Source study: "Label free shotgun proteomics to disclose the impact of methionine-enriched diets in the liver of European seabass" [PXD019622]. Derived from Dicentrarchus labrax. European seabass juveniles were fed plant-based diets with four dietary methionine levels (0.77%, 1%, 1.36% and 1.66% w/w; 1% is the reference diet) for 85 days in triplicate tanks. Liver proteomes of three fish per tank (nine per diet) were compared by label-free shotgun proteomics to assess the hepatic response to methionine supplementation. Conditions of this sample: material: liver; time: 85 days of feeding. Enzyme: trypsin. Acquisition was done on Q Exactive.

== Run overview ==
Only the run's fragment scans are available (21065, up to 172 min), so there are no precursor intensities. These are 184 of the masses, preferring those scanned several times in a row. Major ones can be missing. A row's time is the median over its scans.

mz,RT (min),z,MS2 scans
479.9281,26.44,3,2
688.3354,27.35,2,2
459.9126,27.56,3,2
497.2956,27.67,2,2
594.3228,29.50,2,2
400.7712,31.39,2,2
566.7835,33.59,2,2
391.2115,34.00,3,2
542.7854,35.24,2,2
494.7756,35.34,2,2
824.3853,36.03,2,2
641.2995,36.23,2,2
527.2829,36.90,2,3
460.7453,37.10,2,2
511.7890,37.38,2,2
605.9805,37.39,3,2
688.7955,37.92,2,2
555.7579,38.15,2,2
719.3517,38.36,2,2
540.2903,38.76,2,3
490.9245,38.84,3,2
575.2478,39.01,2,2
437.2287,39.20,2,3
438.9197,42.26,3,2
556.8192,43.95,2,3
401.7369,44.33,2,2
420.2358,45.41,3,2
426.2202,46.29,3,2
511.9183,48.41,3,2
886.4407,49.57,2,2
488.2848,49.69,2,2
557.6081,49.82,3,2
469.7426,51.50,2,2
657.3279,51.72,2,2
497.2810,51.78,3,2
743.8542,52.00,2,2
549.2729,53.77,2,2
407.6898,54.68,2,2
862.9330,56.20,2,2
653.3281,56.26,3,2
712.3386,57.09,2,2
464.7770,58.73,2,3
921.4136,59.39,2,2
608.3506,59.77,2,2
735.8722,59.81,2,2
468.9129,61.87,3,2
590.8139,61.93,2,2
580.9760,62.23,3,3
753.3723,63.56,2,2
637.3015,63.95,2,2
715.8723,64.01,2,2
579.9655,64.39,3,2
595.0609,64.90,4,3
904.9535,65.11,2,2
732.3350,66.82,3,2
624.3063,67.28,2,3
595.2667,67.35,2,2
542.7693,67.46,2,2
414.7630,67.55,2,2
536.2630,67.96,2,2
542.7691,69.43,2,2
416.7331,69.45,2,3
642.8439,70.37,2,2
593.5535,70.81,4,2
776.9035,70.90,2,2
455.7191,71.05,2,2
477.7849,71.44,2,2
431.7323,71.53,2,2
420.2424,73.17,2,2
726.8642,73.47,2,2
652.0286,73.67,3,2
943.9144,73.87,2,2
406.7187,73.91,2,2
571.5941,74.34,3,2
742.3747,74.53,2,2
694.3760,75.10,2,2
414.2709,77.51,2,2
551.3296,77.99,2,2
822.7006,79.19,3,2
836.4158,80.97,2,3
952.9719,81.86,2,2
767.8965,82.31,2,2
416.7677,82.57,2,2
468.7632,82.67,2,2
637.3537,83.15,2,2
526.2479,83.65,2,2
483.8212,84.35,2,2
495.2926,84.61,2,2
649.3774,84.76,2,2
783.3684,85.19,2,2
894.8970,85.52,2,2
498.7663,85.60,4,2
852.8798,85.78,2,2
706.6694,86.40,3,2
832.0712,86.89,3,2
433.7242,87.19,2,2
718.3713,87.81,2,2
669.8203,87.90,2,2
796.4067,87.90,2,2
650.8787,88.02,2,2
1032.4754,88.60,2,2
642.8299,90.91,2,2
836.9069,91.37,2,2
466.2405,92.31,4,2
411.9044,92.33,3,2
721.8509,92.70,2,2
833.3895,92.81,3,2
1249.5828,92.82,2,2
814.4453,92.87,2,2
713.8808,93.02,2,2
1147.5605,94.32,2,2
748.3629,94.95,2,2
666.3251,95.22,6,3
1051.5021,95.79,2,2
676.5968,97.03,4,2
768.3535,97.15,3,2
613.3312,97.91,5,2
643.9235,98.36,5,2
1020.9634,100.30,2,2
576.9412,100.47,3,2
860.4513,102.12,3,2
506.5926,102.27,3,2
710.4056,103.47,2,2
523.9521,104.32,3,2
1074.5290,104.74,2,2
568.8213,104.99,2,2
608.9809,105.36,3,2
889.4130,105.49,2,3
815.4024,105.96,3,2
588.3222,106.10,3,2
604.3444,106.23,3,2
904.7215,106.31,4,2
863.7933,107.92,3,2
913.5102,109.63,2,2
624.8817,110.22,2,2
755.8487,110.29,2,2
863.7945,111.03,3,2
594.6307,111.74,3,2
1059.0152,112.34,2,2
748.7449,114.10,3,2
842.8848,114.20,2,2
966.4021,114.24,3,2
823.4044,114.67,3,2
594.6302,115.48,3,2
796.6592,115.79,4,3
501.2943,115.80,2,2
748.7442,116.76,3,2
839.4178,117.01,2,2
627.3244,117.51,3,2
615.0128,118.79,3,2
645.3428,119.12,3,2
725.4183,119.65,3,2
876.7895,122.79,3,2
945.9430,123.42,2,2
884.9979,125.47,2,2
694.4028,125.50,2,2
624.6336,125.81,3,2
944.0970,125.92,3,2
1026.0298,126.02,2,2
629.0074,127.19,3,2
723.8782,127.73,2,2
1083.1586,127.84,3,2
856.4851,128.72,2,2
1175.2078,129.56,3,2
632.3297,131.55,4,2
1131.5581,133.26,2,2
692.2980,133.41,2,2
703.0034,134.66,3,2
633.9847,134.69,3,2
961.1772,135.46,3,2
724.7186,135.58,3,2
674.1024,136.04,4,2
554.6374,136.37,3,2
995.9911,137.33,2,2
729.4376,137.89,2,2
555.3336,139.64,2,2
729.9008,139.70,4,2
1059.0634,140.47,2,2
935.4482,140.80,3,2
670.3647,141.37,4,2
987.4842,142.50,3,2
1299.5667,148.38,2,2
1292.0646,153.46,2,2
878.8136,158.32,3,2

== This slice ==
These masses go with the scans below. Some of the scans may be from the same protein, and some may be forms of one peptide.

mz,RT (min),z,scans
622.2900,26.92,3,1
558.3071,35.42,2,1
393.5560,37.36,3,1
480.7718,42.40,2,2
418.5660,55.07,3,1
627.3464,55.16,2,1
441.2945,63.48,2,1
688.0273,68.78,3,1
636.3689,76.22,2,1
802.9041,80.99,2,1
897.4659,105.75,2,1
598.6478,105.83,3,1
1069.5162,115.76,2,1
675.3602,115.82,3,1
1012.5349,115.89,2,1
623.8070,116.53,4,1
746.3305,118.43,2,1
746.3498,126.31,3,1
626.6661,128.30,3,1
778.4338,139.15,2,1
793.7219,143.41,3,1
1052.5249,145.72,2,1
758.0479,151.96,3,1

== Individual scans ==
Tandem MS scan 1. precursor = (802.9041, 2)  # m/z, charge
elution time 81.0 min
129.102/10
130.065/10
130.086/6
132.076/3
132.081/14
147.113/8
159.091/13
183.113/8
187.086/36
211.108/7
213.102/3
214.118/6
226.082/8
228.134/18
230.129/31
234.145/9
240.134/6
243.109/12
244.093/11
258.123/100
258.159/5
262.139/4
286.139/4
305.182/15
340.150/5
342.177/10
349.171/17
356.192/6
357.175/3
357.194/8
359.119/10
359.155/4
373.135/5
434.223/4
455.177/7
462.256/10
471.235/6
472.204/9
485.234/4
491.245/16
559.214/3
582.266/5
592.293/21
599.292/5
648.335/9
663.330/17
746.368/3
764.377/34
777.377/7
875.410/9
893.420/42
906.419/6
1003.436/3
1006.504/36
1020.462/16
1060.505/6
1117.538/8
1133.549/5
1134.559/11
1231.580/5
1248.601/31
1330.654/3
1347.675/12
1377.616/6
Match: AWVNQLETATGEASK
Confidence: good, 90%
Lower-ranked matches: none
Protein: IQ motif containing GTPase activating protein 2 (iqgap2, A0A8C4IQQ0)
Fragment ions:
  129.102 y1-H2O
  130.086 y1-NH3
  147.113 y1
  159.091 W immonium
  214.118 int VN
  230.129 a2
  234.145 y2
  243.109 int NQ
  258.123 b2
  305.182 y3
  342.177 int VNQ
  356.192 int NQL
  357.194 b3
  359.155 int ATGE
  434.223 y4
  471.235 b4
  485.234 int NQLE
  491.245 y5
  582.266 b5-NH3
  592.293 y6
  599.292 b5
  663.330 y7
  746.368 y8-H2O
  764.377 y8
  875.410 y9-H2O
  893.420 y9
  1006.504 y10
  1117.538 y11-NH3
  1134.559 y11
  1231.580 y12-NH3
  1248.601 y12
  1330.654 y13-NH3
  1347.675 y13

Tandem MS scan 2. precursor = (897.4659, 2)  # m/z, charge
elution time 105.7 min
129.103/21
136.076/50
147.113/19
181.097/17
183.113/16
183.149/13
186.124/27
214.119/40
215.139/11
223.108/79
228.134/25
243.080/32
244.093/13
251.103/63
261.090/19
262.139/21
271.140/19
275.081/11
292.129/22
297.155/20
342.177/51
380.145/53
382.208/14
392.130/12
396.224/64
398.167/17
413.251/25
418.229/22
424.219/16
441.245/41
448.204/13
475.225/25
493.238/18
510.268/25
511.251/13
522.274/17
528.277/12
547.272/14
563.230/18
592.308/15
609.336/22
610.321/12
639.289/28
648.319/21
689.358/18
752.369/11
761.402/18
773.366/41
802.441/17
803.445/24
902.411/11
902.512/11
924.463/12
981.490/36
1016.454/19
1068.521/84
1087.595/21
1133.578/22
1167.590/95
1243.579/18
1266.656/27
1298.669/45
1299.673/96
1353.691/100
Match: AGVNVSVVSGYLTEEAAK
Confidence: firm, 99%
Lower-ranked matches: none
Protein: Oxygen-dependent coproporphyrinogen-III oxidase, mitochondrial (cpox, A0A8P4G6V9)
Fragment ions:
  129.103 y1-H2O
  136.076 Y immonium
  147.113 y1
  228.134 b3
  271.140 int GVN
  342.177 b4
  413.251 a5
  418.229 y4
  424.219 b5-NH3
  441.245 b5
  510.268 b6-H2O
  511.251 b6-NH3
  528.277 b6
  547.272 y5
  609.336 b7-H2O
  610.321 b7-NH3
  648.319 y6
  761.402 y7
  924.463 y8
  981.490 y9
  1068.521 y10
  1167.590 y11
  1266.656 y12
  1353.691 y13

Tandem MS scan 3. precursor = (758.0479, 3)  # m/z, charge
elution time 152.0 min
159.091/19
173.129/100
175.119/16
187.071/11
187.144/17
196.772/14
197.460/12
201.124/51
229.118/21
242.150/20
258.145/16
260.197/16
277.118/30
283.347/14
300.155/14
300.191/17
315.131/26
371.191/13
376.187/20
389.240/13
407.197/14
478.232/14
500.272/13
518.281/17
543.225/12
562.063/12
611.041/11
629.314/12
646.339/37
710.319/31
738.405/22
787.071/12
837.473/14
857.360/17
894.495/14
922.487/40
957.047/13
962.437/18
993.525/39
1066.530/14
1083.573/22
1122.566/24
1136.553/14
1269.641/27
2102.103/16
Match: SIVEFIDAQFEAYLQEELK
Confidence: firm, 99%
Lower-ranked matches: none
Protein: Septin (septin6, A0A8C4H130)
Fragment ions:
  173.129 a2
  187.071 int DA
  201.124 b2
  229.118 int VE
  242.150 int LQ
  260.197 y2
  277.118 int EF
  300.155 int IDA
  300.191 b3
  315.131 int DAQ
  371.191 int LQE
  376.187 int VEF
  389.240 y3
  500.272 y4-H2O
  518.281 y4
  629.314 y5-NH3
  646.339 y5
  922.487 y7
  993.525 y8
  1122.566 y9
  1269.641 y10

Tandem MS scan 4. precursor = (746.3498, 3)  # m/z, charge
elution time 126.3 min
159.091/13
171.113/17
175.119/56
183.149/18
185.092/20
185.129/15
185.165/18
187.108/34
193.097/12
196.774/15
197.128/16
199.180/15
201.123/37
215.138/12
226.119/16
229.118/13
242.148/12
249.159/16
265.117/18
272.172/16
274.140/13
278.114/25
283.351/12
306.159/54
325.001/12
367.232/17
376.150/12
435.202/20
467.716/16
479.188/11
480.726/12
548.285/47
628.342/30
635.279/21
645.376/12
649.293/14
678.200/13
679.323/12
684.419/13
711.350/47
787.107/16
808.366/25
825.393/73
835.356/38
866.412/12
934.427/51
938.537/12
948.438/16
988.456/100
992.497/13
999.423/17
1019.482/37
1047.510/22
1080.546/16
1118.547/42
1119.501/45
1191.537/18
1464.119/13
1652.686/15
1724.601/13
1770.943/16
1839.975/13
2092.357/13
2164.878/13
Match: VPDDHAIADLAMYNYIEMR
Confidence: firm, 99%
Lower-ranked matches: none
Protein: Kynurenine 3-monooxygenase (KMO, A0A8C4GT33)
Fragment ions:
  175.119 y1
  185.129 int AI
  197.128 b2
  201.123 int DL-CO
  229.118 int DL
  278.114 int YN
  306.159 y2
  435.202 y3
  467.716 b9++
  548.285 y4
  635.279 b6
  649.293 int PDDHAI
  711.350 y5
  808.366 y6-NH3
  825.393 y6
  934.427 b9
  988.456 y7
  1047.510 b10
  1118.547 b11
  1119.501 y8

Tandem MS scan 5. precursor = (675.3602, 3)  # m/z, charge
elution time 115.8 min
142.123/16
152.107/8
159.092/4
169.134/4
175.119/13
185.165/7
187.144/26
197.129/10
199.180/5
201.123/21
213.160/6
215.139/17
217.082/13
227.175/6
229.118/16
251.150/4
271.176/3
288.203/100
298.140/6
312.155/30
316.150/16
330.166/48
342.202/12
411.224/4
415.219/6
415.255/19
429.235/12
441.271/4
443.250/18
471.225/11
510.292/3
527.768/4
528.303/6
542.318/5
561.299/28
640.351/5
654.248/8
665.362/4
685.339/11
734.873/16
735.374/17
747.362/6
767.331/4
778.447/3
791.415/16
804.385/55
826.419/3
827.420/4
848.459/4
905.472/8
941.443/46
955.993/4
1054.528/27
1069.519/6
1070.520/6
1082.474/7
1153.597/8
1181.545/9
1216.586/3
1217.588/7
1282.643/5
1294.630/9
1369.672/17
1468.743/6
Match: LTDIIVSEVLHGADGTDIR
Confidence: firm, 99%
Lower-ranked matches: none
Protein: N-acetyltaurine hydrolase (A0A8C4HB12)
Fragment ions:
  175.119 y1
  185.165 int IV-CO
  187.144 a2
  197.129 b2-H2O
  199.180 int II-CO
  201.123 int DI-CO
  213.160 int IV
  215.139 b2
  217.082 int TD
  227.175 int II
  229.118 int DI
  251.150 int LH
  271.176 y2-NH3
  288.203 y2
  298.140 int VSE-H2O
  312.155 b3-H2O
  316.150 int VSE
  330.166 b3
  342.202 int DII
  415.219 int VSEV
  415.255 a4
  429.235 int IVSE
  441.271 int DIIV
  443.250 b4
  471.225 y9++
  527.768 y10++
  561.299 y5
  685.339 y13++
  734.873 y14++
  735.374 y14++ isotope
  747.362 y7
  791.415 y15++
  804.385 y8
  905.472 y17++
  941.443 y9
  955.993 y18++
  1054.528 y10
  1153.597 y11
  1282.643 y12
  1369.672 y13
  1468.743 y14

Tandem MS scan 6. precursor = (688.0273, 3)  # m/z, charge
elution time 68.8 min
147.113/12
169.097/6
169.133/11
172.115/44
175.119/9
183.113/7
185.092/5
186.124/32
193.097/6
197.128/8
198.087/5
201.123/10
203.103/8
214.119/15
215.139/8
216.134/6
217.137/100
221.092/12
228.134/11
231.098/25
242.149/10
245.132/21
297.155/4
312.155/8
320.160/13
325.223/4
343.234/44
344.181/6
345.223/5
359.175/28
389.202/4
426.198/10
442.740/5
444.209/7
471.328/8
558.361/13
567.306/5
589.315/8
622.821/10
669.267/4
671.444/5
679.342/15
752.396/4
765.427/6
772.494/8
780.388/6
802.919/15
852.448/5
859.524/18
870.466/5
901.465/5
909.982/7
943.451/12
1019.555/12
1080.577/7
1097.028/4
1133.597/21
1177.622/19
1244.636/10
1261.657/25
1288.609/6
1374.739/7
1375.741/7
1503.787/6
Match: MLNVTEIQNC[+57.0215]STLSKPVK
Confidence: firm, 99%
Lower-ranked matches: none
Protein: Heme oxygenase (LOC127354161, A1YVV0)
Fragment ions:
  147.113 y1
  169.133 int PV-CO
  183.113 int VT-H2O
  186.124 int NV-CO
  197.128 int PV
  201.123 int VT
  203.103 int TE-CO
  214.119 int NV
  215.139 int TL
  216.134 int SK
  217.137 a2
  228.134 int LN
  231.098 int TE
  242.149 int IQ
  245.132 b2
  325.223 y3-H2O
  343.234 y3
  344.181 int TEI
  359.175 b3
  389.202 int STLS
  444.209 int NVTE
  471.328 y4
  558.361 y5
  567.306 y10++
  622.821 y11-NH3++
  671.444 y6
  752.396 y13++
  772.494 y7
  802.919 y14++
  852.448 y15++
  859.524 y8
  1019.555 y9
  1133.597 y10
  1244.636 y11-NH3
  1261.657 y11
  1374.739 y12
  1375.741 y12 isotope
  1503.787 y13

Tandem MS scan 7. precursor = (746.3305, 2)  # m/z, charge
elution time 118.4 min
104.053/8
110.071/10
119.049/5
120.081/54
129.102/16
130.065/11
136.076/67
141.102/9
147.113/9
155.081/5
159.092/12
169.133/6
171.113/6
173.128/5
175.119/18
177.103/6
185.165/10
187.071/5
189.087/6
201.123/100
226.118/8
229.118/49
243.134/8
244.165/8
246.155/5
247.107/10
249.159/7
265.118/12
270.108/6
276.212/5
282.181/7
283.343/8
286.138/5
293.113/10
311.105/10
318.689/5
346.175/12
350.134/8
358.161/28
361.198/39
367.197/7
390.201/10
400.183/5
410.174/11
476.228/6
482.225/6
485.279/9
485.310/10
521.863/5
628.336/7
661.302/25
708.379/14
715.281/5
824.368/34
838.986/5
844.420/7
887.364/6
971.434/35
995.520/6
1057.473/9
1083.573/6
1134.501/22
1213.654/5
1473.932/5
Match: DLEYFYGQDWR
Confidence: firm, 99%
Lower-ranked matches: none
Protein: Heme oxygenase (LOC127354161, A1YVV0)
Fragment ions:
  120.081 F immonium
  136.076 Y immonium
  159.092 W immonium
  175.119 y1
  201.123 a2
  229.118 b2
  243.134 int LE
  265.118 int EY-CO
  293.113 int EY
  358.161 b3
  361.198 y2
  476.228 y3
  661.302 y5
  824.368 y6
  971.434 y7
  1134.501 y8

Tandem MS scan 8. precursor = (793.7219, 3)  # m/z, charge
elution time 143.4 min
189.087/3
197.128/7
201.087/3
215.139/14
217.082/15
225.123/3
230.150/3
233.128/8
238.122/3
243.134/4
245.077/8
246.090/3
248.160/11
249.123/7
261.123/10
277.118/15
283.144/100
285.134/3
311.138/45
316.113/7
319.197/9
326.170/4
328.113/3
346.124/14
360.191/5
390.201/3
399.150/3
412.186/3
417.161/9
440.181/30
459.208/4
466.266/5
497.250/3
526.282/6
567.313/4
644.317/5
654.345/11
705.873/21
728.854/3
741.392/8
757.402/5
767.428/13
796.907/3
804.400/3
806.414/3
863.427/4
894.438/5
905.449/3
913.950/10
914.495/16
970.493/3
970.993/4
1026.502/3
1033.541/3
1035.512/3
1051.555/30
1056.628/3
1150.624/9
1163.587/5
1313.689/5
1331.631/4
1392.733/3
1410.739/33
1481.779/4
Match: YFEITDEAPYVHFLSTFATK
Confidence: firm, 99%
Lower-ranked matches: none
Protein: Coronin (coro1ca, A0A8P4KB27)
Fragment ions:
  189.087 int ST
  197.128 int IT-H2O
  201.087 int EA
  215.139 int IT
  217.082 int TD
  225.123 y4-NH3++
  230.150 y2-H2O
  233.128 int PY-CO
  243.134 int EI
  245.077 int DE
  248.160 y2
  249.123 int TF
  261.123 int PY
  277.118 int FE
  283.144 a2
  285.134 int HF
  311.138 b2
  316.113 int DEA
  319.197 y3
  328.113 int TDE-H2O
  346.124 int TDE
  360.191 int PYV
  390.201 int FEI
  412.186 a3
  417.161 int TDEA
  440.181 b3
  459.208 int EITD
  466.266 y4
  497.250 int PYVH
  526.282 y9++
  567.313 y5
  644.317 int PYVHF
  654.345 y6
  705.873 y12++
  741.392 y13++
  757.402 int PYVHFL
  767.428 y7
  796.907 y14-H2O++
  913.950 y16++
  914.495 y8
  970.493 y17++
  970.993 y17++ isotope
  1026.502 y18-NH3++
  1033.541 y9-H2O
  1051.555 y9
  1150.624 y10
  1313.689 y11
  1392.733 y12-H2O
  1410.739 y12
  1481.779 y13

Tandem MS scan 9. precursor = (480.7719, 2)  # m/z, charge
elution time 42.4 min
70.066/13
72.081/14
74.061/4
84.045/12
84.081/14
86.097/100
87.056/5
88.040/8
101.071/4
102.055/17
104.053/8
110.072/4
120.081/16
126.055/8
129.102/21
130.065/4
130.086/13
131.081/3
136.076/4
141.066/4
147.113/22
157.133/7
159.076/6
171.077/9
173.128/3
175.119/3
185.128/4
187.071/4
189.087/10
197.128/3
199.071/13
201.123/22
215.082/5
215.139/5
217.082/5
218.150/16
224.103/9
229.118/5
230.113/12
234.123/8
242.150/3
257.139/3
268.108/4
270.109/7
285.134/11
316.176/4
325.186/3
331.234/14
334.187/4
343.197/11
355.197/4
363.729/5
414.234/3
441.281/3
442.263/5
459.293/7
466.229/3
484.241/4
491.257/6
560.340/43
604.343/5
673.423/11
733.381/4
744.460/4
Match: ESALTQLAK
Confidence: firm, 99%
Lower-ranked matches: none
Protein: IQ motif containing GTPase activating protein 2 (iqgap2, A0A8C4IQQ0)
Fragment ions:
  74.061 T immonium
  84.045 E-H2O immonium
  84.081 K-NH3 immonium
  86.097 L/I immonium
  101.071 Q immonium
  102.055 a1
  129.102 y1-H2O
  130.086 y1-NH3
  131.081 int SA-CO
  141.066 int SA-H2O
  147.113 y1
  157.133 int AL-CO
  159.076 int SA
  185.128 int AL
  189.087 a2
  197.128 int LT-H2O
  199.071 b2-H2O
  201.123 y2-NH3
  215.139 int LT
  217.082 b2
  218.150 y2
  230.113 int TQ
  242.150 int QL
  270.109 b3-H2O
  325.186 int LTQ-H2O
  331.234 y3
  343.197 int LTQ
  363.729 y7-H2O++
  414.234 int ALTQ
  441.281 y4-H2O
  442.263 y4-NH3
  459.293 y4
  484.241 b5-H2O
  560.340 y5
  673.423 y6
  744.460 y7

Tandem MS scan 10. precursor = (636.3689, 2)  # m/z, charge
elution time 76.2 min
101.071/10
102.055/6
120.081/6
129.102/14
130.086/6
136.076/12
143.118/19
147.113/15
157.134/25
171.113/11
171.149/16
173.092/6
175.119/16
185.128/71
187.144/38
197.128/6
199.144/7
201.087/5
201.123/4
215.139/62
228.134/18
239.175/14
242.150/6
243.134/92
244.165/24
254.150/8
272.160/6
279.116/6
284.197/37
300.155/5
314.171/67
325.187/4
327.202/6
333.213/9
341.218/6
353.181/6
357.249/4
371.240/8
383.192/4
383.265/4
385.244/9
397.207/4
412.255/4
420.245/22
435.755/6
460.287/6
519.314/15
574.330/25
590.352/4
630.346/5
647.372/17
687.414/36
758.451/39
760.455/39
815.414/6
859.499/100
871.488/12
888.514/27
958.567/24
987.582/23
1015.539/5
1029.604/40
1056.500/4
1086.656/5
Match: LEAVTAINTAIR
Confidence: firm, 99%
Lower-ranked matches: none
Protein: IQ motif containing GTPase activating protein 2 (iqgap2, A0A8C4IQQ0)
Fragment ions:
  102.055 E immonium
  143.118 int AV-CO
  171.113 int AV
  173.092 int TA
  175.119 y1
  201.087 int EA
  201.123 int VT
  215.139 a2
  228.134 int IN
  243.134 b2
  254.150 int AVT-H2O
  272.160 int AVT
  300.155 int EAV
  314.171 b3
  385.244 int VTAI
  460.287 y4
  574.330 y5
  687.414 y6
  758.451 y7
  859.499 y8
  958.567 y9
  1029.604 y10
Probable co-eluting peptide: LAVVQLQVSSVK/2 at m/z 635.89, with y1 147.113, b2 185.128, b3 284.197, y3 333.213, b4 383.265, y4 420.245, y5 519.314, y6 647.372, y7 760.455, y8 888.514, y9 987.582, y10 1086.656

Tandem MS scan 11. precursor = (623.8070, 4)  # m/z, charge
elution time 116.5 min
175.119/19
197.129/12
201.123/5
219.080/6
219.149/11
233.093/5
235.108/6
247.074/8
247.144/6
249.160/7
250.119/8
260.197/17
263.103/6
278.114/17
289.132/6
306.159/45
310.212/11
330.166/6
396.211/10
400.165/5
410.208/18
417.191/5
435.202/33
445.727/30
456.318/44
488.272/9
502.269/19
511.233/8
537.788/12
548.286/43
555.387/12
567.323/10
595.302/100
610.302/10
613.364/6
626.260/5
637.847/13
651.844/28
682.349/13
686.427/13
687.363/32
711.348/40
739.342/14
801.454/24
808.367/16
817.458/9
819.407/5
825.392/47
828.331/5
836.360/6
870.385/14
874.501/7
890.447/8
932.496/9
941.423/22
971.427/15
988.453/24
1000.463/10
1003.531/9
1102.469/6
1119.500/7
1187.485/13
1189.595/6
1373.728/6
Against scan 4, this peptide measures about 255.17 Da heavier. Recurring here: scan 4's y1, y2, y3, y4, y5, y6, y7 and y8. Shifted by that mass, divided by the ion's charge: that scan's b6 to 890.447 (b8 here), b9 to 1189.595 (b11 here), b9++ to 595.302 (b11++ here), b11 to 1373.728 (b13 here).
Match: VRVPDDHAIADLAMYNYIEMR
Confidence: firm, 99%
Lower-ranked matches: none
Protein: Kynurenine 3-monooxygenase (KMO, A0A8C4GT33)
Fragment ions:
  175.119 y1
  197.129 int VP
  250.119 int YN-CO
  278.114 int YN
  289.132 y2-NH3
  306.159 y2
  410.208 b7++
  417.191 y3-H2O
  435.202 y3
  445.727 b8++
  502.269 b9++
  537.788 b10++
  548.286 y4
  567.323 b5
  595.302 b11++
  651.844 b12++
  682.349 b6
  687.363 b13++
  711.348 y5
  808.367 y6-NH3
  819.407 b7
  825.392 y6
  890.447 b8
  971.427 y7-NH3
  988.453 y7
  1003.531 b9
  1102.469 y8-NH3
  1119.500 y8
  1189.595 b11
  1373.728 b13

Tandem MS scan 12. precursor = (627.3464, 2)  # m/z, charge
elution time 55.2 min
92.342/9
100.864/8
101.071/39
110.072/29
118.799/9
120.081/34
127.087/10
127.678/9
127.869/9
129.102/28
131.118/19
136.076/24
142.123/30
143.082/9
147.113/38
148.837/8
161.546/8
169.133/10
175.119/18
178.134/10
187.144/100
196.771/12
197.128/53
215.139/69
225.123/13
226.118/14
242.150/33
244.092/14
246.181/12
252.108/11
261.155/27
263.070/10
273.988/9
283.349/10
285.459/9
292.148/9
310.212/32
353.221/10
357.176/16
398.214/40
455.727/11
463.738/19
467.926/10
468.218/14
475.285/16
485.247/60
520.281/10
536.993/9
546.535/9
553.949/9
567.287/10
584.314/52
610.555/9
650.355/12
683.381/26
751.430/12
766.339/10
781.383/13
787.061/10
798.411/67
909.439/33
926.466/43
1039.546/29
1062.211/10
Match: ITLQDVVSHNK
Confidence: firm, 99%
Lower-ranked matches: none
Protein: IQ motif containing GTPase activating protein 2 (iqgap2, A0A8C4IQQ0)
Fragment ions:
  101.071 Q immonium
  110.072 H immonium
  129.102 y1-H2O
  147.113 y1
  187.144 a2
  197.128 b2-H2O
  215.139 b2
  242.150 int LQ
  244.092 int QD
  252.108 int HN
  261.155 y2
  310.212 b3-H2O
  357.176 int LQD
  398.214 y3
  463.738 y8++
  468.218 y4-NH3
  485.247 y4
  520.281 y9++
  567.287 y5-NH3
  584.314 y5
  683.381 y6
  751.430 b7-H2O
  781.383 y7-NH3
  798.411 y7
  909.439 y8-NH3
  926.466 y8
  1039.546 y9

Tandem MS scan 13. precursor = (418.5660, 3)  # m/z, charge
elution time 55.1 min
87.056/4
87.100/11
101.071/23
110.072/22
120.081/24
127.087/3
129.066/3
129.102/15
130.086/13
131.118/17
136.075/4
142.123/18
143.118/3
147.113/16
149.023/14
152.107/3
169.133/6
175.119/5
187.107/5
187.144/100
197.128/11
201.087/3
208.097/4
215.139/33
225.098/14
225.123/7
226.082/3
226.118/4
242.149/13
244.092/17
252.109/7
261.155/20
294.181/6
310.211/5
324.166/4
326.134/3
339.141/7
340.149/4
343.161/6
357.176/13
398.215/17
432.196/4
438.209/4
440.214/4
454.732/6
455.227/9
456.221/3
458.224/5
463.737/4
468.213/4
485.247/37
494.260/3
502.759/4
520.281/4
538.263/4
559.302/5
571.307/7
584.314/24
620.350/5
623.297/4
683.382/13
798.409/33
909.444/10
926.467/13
Same neutral mass as scan 12, at another charge and at about the same time. The peaks in common include that scan's y3, y4, y5, y6, y7, y8, y8++ and y9++.
Match: ITLQDVVSHNK
Confidence: firm, 99%
Lower-ranked matches: none
Protein: IQ motif containing GTPase activating protein 2 (iqgap2, A0A8C4IQQ0)
Fragment ions:
  87.056 N immonium
  101.071 Q immonium
  110.072 H immonium
  129.102 y1-H2O
  130.086 y1-NH3
  147.113 y1
  187.107 int VS
  187.144 a2
  197.128 b2-H2O
  215.139 b2
  225.098 int SH
  242.149 int LQ
  244.092 int QD
  252.109 int HN
  261.155 y2
  310.211 b3-H2O
  324.166 int VSH
  339.141 int SHN
  343.161 int QDV
  357.176 int LQD
  398.215 y3
  438.209 int VSHN
  454.732 y8-H2O++
  455.227 y8-NH3++
  458.224 int TLQD
  463.737 y8++
  485.247 y4
  520.281 y9++
  571.307 b5
  584.314 y5
  683.382 y6
  798.409 y7
  909.444 y8-NH3
  926.467 y8

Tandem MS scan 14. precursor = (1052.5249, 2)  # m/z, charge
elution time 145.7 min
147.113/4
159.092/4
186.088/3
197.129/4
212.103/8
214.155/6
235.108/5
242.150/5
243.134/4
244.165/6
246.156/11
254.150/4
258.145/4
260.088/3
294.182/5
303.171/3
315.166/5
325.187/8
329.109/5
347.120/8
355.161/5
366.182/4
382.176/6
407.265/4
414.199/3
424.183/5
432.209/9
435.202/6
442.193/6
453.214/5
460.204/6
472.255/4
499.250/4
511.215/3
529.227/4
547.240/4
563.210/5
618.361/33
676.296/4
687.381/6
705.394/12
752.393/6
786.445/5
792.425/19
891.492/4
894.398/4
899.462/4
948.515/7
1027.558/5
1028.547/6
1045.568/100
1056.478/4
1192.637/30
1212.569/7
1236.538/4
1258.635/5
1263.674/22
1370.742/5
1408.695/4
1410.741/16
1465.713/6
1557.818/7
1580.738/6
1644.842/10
Match: SSDGLSFFAFPGVSSPNLFK
Confidence: firm, 99%
Lower-ranked matches: none
Protein: Heme oxygenase (LOC127354161, A1YVV0)
Fragment ions:
  147.113 y1
  212.103 int PN
  235.108 int SF
  254.150 int PGV
  258.145 int GLS
  260.088 int SDG
  294.182 y2
  325.187 int PNL
  329.109 b4-H2O
  347.120 b4
  366.182 int FFA
  382.176 int SFF
  407.265 y3
  432.209 a5
  442.193 b5-H2O
  453.214 int SFFA
  460.204 b5
  472.255 int PNLF
  529.227 b6-H2O
  547.240 b6
  618.361 y5
  676.296 b7-H2O
  687.381 y6-H2O
  705.394 y6
  792.425 y7
  891.492 y8
  894.398 b9-H2O
  899.462 y17-NH3++
  948.515 y9
  1027.558 y10-H2O
  1028.547 y10-NH3
  1045.568 y10
  1192.637 y11
  1263.674 y12
  1410.741 y13
  1557.818 y14
  1644.842 y15

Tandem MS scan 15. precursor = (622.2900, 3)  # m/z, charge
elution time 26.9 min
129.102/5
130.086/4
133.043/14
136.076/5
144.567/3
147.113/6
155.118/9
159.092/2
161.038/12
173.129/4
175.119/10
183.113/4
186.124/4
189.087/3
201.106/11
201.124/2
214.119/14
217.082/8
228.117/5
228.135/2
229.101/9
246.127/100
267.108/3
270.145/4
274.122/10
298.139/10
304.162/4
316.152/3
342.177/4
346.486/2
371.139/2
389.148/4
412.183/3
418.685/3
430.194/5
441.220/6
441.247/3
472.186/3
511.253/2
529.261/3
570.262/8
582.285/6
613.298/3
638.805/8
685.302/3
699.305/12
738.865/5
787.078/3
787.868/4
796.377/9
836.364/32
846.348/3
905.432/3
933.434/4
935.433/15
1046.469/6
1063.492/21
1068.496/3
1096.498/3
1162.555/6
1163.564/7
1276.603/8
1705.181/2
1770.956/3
Match: C[+57.0215]IDTVNVQVHEEHER
Confidence: firm, 99%
Lower-ranked matches: none
Protein: IQ motif containing GTPase activating protein 2 (iqgap2, A0A8C4IQQ0)
Fragment ions:
  133.043 a1
  173.129 int TV-CO
  175.119 y1
  183.113 int TV-H2O
  186.124 int VN-CO
  189.087 int DT-CO
  201.124 int TV
  214.119 int VN
  217.082 int DT
  228.135 int VQ
  246.127 a2
  267.108 int HE
  274.122 b2
  298.139 int DTV-H2O
  304.162 y2
  316.152 int DTV
  342.177 int NVQ
  371.139 b3-H2O
  389.148 b3
  418.685 y6++
  430.194 int DTVN
  441.220 y3
  441.247 int VNVQ
  472.186 b4-H2O
  570.262 y4
  638.805 y10++
  685.302 b6-H2O
  699.305 y5
  738.865 y12++
  787.868 y13-NH3++
  796.377 y13++
  836.364 y6
  935.433 y7
  1046.469 y8-NH3
  1063.492 y8
  1162.555 y9
  1163.564 y9 isotope
  1276.603 y10

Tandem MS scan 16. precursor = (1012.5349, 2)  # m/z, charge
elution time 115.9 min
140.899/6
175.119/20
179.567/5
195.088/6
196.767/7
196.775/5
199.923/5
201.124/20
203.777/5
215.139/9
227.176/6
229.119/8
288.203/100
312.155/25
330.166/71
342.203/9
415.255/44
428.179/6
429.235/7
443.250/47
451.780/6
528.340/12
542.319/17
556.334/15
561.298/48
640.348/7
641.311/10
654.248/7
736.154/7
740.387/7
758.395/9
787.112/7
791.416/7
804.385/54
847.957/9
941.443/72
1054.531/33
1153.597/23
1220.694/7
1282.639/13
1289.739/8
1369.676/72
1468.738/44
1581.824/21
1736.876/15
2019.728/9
Same neutral mass as scan 5, in a different charge state and at about the same time. The peaks in common include scan 5's y8, y9, y10, y11, y12, y13, y14 and y15++.
Match: LTDIIVSEVLHGADGTDIR
Confidence: firm, 99%
Lower-ranked matches: none
Protein: N-acetyltaurine hydrolase (A0A8C4HB12)
Fragment ions:
  175.119 y1
  195.088 int HG
  201.124 int DI-CO
  215.139 b2
  227.176 int II
  229.119 int DI
  288.203 y2
  312.155 b3-H2O
  330.166 b3
  342.203 int DII
  415.255 a4
  429.235 int IVSE
  443.250 b4
  528.340 a5
  556.334 b5
  561.298 y5
  791.416 y15++
  804.385 y8
  847.957 y16++
  941.443 y9
  1054.531 y10
  1153.597 y11
  1220.694 b11
  1282.639 y12
  1369.676 y13
  1468.738 y14
  1581.824 y15
  1736.876 b17

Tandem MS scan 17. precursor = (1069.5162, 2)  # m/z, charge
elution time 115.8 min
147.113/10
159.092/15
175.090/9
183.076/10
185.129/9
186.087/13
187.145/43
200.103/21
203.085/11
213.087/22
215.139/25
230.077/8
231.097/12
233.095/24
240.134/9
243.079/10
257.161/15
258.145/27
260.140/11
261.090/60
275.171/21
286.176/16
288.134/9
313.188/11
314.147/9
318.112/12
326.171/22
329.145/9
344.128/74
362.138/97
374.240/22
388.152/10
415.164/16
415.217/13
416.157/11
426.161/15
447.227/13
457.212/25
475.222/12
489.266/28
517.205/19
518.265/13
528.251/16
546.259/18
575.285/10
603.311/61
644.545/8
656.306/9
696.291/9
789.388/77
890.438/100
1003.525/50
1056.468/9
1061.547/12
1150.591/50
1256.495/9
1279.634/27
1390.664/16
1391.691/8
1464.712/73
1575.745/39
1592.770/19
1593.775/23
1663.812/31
Match: METLAQGQEFLTWNDVQK
Confidence: firm, 99%
Lower-ranked matches: none
Protein: IQ motif containing GTPase activating protein 2 (iqgap2, A0A8C4IQQ0)
Fragment ions:
  147.113 y1
  159.092 W immonium
  185.129 int LA
  186.087 int QG
  187.145 int TL-CO
  200.103 int AQ
  213.087 int ET-H2O
  215.139 int TL
  230.077 int ND
  231.097 int ET
  233.095 a2
  243.079 b2-H2O
  257.161 y2-H2O
  258.145 y2-NH3
  260.140 int TW-CO
  261.090 b2
  275.171 y2
  286.176 int TLA
  288.134 int TW
  313.188 int LAQ
  314.147 int QGQ
  329.145 int NDV
  344.128 b3-H2O
  362.138 b3
  374.240 y3
  415.217 int ETLA
  416.157 int WND
  447.227 a4
  457.212 b4-H2O
  475.222 b4
  489.266 y4
  517.205 int TWND
  518.265 a5
  528.251 b5-H2O
  546.259 b5
  603.311 y5
  656.306 b6-H2O
  789.388 y6
  890.438 y7
  1003.525 y8
  1150.591 y9
  1279.634 y10
  1390.664 y11-NH3
  1464.712 y12
  1575.745 y13-NH3
  1592.770 y13
  1593.775 y13 isotope
  1663.812 y14

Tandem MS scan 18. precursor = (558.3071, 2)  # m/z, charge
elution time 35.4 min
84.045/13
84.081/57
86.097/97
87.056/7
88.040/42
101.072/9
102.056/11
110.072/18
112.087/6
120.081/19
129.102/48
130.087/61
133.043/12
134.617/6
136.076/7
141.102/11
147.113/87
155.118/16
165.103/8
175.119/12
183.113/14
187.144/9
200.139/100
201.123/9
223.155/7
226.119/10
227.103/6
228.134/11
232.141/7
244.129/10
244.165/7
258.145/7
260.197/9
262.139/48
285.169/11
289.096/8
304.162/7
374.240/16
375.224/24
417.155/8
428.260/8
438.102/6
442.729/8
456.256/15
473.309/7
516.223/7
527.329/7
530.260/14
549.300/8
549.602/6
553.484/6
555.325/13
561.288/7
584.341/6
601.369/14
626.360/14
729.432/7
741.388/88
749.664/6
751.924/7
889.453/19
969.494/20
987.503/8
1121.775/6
Match: RDAIVADLDK
Confidence: firm, 99%
Lower-ranked matches: none
Protein: Coatomer subunit epsilon (A0A8C4HGC4)
Fragment ions:
  84.081 K-NH3 immonium
  86.097 L/I immonium
  88.040 D immonium
  112.087 R-NH3 immonium
  129.102 y1-H2O
  130.087 y1-NH3
  147.113 y1
  244.129 y2-H2O
  262.139 y2
  375.224 y3
  428.260 a4
  456.256 b4
  527.329 a5
  549.300 p-H2O++
  555.325 b5
  561.288 y5
  626.360 b6
  741.388 b7
  969.494 b9
Probable co-eluting peptide: NIC[+57.0215]QQVNIK/2 at m/z 558.80, with b2 228.134, y2 260.197, y3 374.240, y4 473.309, b4 516.223, y5 601.369, y7 889.453

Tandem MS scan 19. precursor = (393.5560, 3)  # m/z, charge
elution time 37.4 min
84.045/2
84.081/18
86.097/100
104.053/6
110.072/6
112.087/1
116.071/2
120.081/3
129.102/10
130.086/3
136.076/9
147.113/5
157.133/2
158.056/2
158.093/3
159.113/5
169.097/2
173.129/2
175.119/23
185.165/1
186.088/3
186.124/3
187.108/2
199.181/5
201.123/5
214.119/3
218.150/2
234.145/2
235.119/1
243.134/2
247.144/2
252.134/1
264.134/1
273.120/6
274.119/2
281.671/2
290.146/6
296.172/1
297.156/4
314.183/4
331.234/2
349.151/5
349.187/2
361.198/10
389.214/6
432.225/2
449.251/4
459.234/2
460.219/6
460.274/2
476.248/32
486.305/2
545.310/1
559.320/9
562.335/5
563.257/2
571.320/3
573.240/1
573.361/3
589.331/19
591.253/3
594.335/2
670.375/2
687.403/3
Match: KGQYILSVDR
Confidence: firm, 99%
Lower-ranked matches: none
Protein: Kynurenine 3-monooxygenase (KMO, A0A8C4GT33)
Fragment ions:
  84.045 Q-NH3 immonium
  84.081 K-NH3 immonium
  86.097 L/I immonium
  112.087 R-NH3 immonium
  136.076 Y immonium
  158.093 y1-NH3
  159.113 int SV-CO
  169.097 b2-NH3
  173.129 int LS-CO
  175.119 y1
  186.088 int GQ
  186.124 b2
  187.108 int SV
  201.123 int LS
  273.120 y2-NH3
  290.146 y2
  296.172 b3-H2O
  297.156 b3-NH3
  314.183 b3
  349.151 int GQY
  389.214 y3
  459.234 b4-H2O
  460.219 b4-NH3
  476.248 y4
  571.320 y5-H2O
  589.331 y5

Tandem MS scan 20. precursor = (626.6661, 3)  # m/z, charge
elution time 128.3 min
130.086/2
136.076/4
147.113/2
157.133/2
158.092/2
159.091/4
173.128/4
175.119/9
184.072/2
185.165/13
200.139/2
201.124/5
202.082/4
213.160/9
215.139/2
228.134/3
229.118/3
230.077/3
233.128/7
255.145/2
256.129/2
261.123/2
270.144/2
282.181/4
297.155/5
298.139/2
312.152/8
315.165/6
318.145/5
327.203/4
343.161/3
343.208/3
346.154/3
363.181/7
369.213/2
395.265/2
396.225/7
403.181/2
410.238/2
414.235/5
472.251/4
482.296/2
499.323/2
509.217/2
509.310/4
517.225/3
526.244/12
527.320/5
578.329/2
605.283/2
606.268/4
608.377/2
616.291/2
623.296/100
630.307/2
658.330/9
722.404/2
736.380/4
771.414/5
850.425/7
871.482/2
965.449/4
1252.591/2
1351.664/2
Match: VLNSIVSSLDNIPYGMR
Confidence: firm, 99%
Lower-ranked matches: none
Protein: IQ motif containing GTPase activating protein 2 (iqgap2, A0A8C4IQQ0)
Fragment ions:
  136.076 Y immonium
  158.092 y1-NH3
  173.128 int SI-CO
  175.119 y1
  184.072 int NS-H2O
  185.165 a2
  200.139 int LN-CO
  201.124 int SI
  202.082 int NS
  213.160 b2
  228.134 int LN
  229.118 int LD
  230.077 int DN
  233.128 int PY-CO
  261.123 int PY
  297.155 int LNS-H2O
  312.152 y5++
  315.165 int LNS
  318.145 int PYG
  327.203 b3
  343.161 int LDN
  346.154 y3-NH3
  363.181 y3
  396.225 b4-H2O
  403.181 int SSLD
  414.235 b4
  499.323 a5
  509.217 y4-NH3
  509.310 b5-H2O
  526.244 y4
  527.320 b5
  606.268 y5-NH3
  608.377 b6-H2O
  623.296 y5
  736.380 y6
  850.425 y7
  965.449 y8
  1252.591 y11
  1351.664 y12

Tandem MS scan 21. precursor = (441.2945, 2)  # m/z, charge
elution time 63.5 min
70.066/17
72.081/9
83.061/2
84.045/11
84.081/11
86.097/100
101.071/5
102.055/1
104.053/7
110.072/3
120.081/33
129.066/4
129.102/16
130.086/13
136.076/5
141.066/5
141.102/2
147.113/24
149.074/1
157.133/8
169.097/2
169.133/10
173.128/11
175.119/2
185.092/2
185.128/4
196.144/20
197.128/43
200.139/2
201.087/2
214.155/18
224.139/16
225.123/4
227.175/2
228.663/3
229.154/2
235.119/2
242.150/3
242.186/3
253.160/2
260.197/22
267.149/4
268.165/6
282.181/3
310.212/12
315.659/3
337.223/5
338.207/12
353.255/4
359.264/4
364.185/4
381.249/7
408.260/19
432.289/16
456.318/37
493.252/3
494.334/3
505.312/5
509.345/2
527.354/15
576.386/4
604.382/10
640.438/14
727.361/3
Match: QLLAPVIK
Confidence: firm, 99%
Lower-ranked matches: none
Protein: IQ motif containing GTPase activating protein 2 (iqgap2, A0A8C4IQQ0)
Fragment ions:
  70.066 P immonium
  72.081 V immonium
  84.045 Q-NH3 immonium
  84.081 K-NH3 immonium
  86.097 L/I immonium
  101.071 a1
  129.102 y1-H2O
  130.086 y1-NH3
  141.102 int AP-CO
  147.113 y1
  157.133 int LA-CO
  169.097 int AP
  169.133 int PV-CO
  185.128 int LA
  197.128 int PV
  214.155 a2
  224.139 b2-H2O
  225.123 b2-NH3
  227.175 int LL
  228.663 y4++
  242.150 b2
  242.186 y2-H2O
  260.197 y2
  268.165 int APV
  282.181 int LAP
  310.212 int PVI
  337.223 b3-H2O
  338.207 b3-NH3
  359.264 y3
  381.249 int LAPV
  408.260 b4-H2O
  432.289 p-H2O++
  456.318 y4
  505.312 b5-H2O
  527.354 y5
  604.382 b6-H2O
  640.438 y6

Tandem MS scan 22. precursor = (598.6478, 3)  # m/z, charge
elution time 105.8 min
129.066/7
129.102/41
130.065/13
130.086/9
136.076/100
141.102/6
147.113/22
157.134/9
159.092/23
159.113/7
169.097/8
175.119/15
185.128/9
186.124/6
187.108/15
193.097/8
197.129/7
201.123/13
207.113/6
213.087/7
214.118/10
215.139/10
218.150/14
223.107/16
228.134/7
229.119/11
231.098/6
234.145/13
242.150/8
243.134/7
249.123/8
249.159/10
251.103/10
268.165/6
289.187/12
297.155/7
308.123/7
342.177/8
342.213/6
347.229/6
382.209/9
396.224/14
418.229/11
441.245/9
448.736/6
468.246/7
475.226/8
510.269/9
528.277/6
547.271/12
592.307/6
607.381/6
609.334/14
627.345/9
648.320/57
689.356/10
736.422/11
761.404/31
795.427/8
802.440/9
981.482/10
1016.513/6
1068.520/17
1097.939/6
The same neutral mass as scan 2, at another charge and at about the same time. Recurring here: that scan's b6, y1, y4, y5, y6, y7, y9 and y10.
Match: AGVNVSVVSGYLTEEAAK
Confidence: firm, 99%
Lower-ranked matches: none
Protein: Oxygen-dependent coproporphyrinogen-III oxidase, mitochondrial (cpox, A0A8P4G6V9)
Fragment ions:
  129.066 b2
  129.102 y1-H2O
  130.086 y1-NH3
  136.076 Y immonium
  147.113 y1
  159.113 int VS-CO
  169.097 int VS-H2O
  186.124 int VN-CO
  187.108 int VS
  197.129 int LT-H2O
  201.123 y2-NH3
  213.087 int TE-H2O
  214.118 int VN
  215.139 int LT
  218.150 y2
  228.134 b3
  231.098 int TE
  289.187 y3
  308.123 int SGY
  342.177 b4
  418.229 y4
  441.245 b5
  510.269 b6-H2O
  528.277 b6
  547.271 y5
  609.334 b7-H2O
  627.345 b7
  648.320 y6
  761.404 y7
  981.482 y9
  1016.513 b11-NH3
  1068.520 y10

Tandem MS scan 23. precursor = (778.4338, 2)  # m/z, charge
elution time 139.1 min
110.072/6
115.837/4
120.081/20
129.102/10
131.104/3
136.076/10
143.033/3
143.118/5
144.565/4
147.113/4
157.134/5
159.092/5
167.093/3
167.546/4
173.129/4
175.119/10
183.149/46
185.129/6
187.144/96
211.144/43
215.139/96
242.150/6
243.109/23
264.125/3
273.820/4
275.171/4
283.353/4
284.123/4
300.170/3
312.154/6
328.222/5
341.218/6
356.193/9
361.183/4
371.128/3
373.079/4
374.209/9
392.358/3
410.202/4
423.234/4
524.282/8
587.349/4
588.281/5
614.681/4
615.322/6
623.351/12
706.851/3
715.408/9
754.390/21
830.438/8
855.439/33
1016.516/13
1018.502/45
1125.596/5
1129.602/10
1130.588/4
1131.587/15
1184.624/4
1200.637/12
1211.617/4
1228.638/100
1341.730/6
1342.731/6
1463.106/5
Match: TIIPLYTMVTFTR
Confidence: firm, 99%
Lower-ranked matches: none
Protein: Kynurenine 3-monooxygenase (KMO, A0A8C4GT33)
Fragment ions:
  120.081 F immonium
  136.076 Y immonium
  175.119 y1
  183.149 int IP-CO
  187.144 a2
  211.144 int IP
  215.139 b2
  328.222 b3
  374.209 int PLY
  423.234 y3
  524.282 y4
  623.351 y5
  754.390 y6
  855.439 y7
  1018.502 y8
  1131.587 y9
  1211.617 y10-NH3
  1228.638 y10
  1341.730 y11
  1342.731 y11 isotope

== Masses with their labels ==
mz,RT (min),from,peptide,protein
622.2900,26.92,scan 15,C[+57.0215]IDTVNVQVHEEHER,iqgap2
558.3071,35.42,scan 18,RDAIVADLDK,Coatomer subunit epsilon (A0A8C4HGC4)
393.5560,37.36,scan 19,KGQYILSVDR,KMO
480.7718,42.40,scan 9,ESALTQLAK,iqgap2
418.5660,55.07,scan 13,ITLQDVVSHNK,iqgap2
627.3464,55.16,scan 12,ITLQDVVSHNK,iqgap2
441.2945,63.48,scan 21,QLLAPVIK,iqgap2
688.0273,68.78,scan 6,MLNVTEIQNC[+57.0215]STLSKPVK,Heme oxygenase (A1YVV0)
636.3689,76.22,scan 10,LEAVTAINTAIR,iqgap2
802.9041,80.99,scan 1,AWVNQLETATGEASK,iqgap2
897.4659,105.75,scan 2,AGVNVSVVSGYLTEEAAK,cpox
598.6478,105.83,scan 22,AGVNVSVVSGYLTEEAAK,cpox
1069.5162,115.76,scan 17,METLAQGQEFLTWNDVQK,iqgap2
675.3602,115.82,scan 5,LTDIIVSEVLHGADGTDIR,N-acetyltaurine hydrolase (A0A8C4HB12)
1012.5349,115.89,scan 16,LTDIIVSEVLHGADGTDIR,N-acetyltaurine hydrolase (A0A8C4HB12)
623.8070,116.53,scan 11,VRVPDDHAIADLAMYNYIEMR,KMO
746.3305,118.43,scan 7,DLEYFYGQDWR,Heme oxygenase (A1YVV0)
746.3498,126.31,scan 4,VPDDHAIADLAMYNYIEMR,KMO
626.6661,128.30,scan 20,VLNSIVSSLDNIPYGMR,iqgap2
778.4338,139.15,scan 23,TIIPLYTMVTFTR,KMO
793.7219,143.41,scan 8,YFEITDEAPYVHFLSTFATK,coro1ca
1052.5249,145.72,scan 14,SSDGLSFFAFPGVSSPNLFK,Heme oxygenase (A1YVV0)
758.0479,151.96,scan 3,SIVEFIDAQFEAYLQEELK,septin6

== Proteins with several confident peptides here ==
- Scans 1, 9, 10, 12, 13, 15, 17, 20 and 21: 8 peptides of IQ motif containing GTPase activating protein 2 (iqgap2, A0A8C4IQQ0). These scans cover residues 388-399, 505-537, 933-943, 1077-1084, 1104-1118, 1152-1168 and 1357-1365 of its 1664 residues.
- Scans 4, 11, 19 and 23: 4 peptides of Kynurenine 3-monooxygenase (KMO, A0A8C4GT33). These scans cover residues 110-119, 369-389 and 414-426 of its 489 residues.
- Scans 6, 7 and 14: 3 peptides of Heme oxygenase (LOC127354161, A1YVV0). These scans cover residues 98-108, 165-184 and 225-242 of its 277 residues.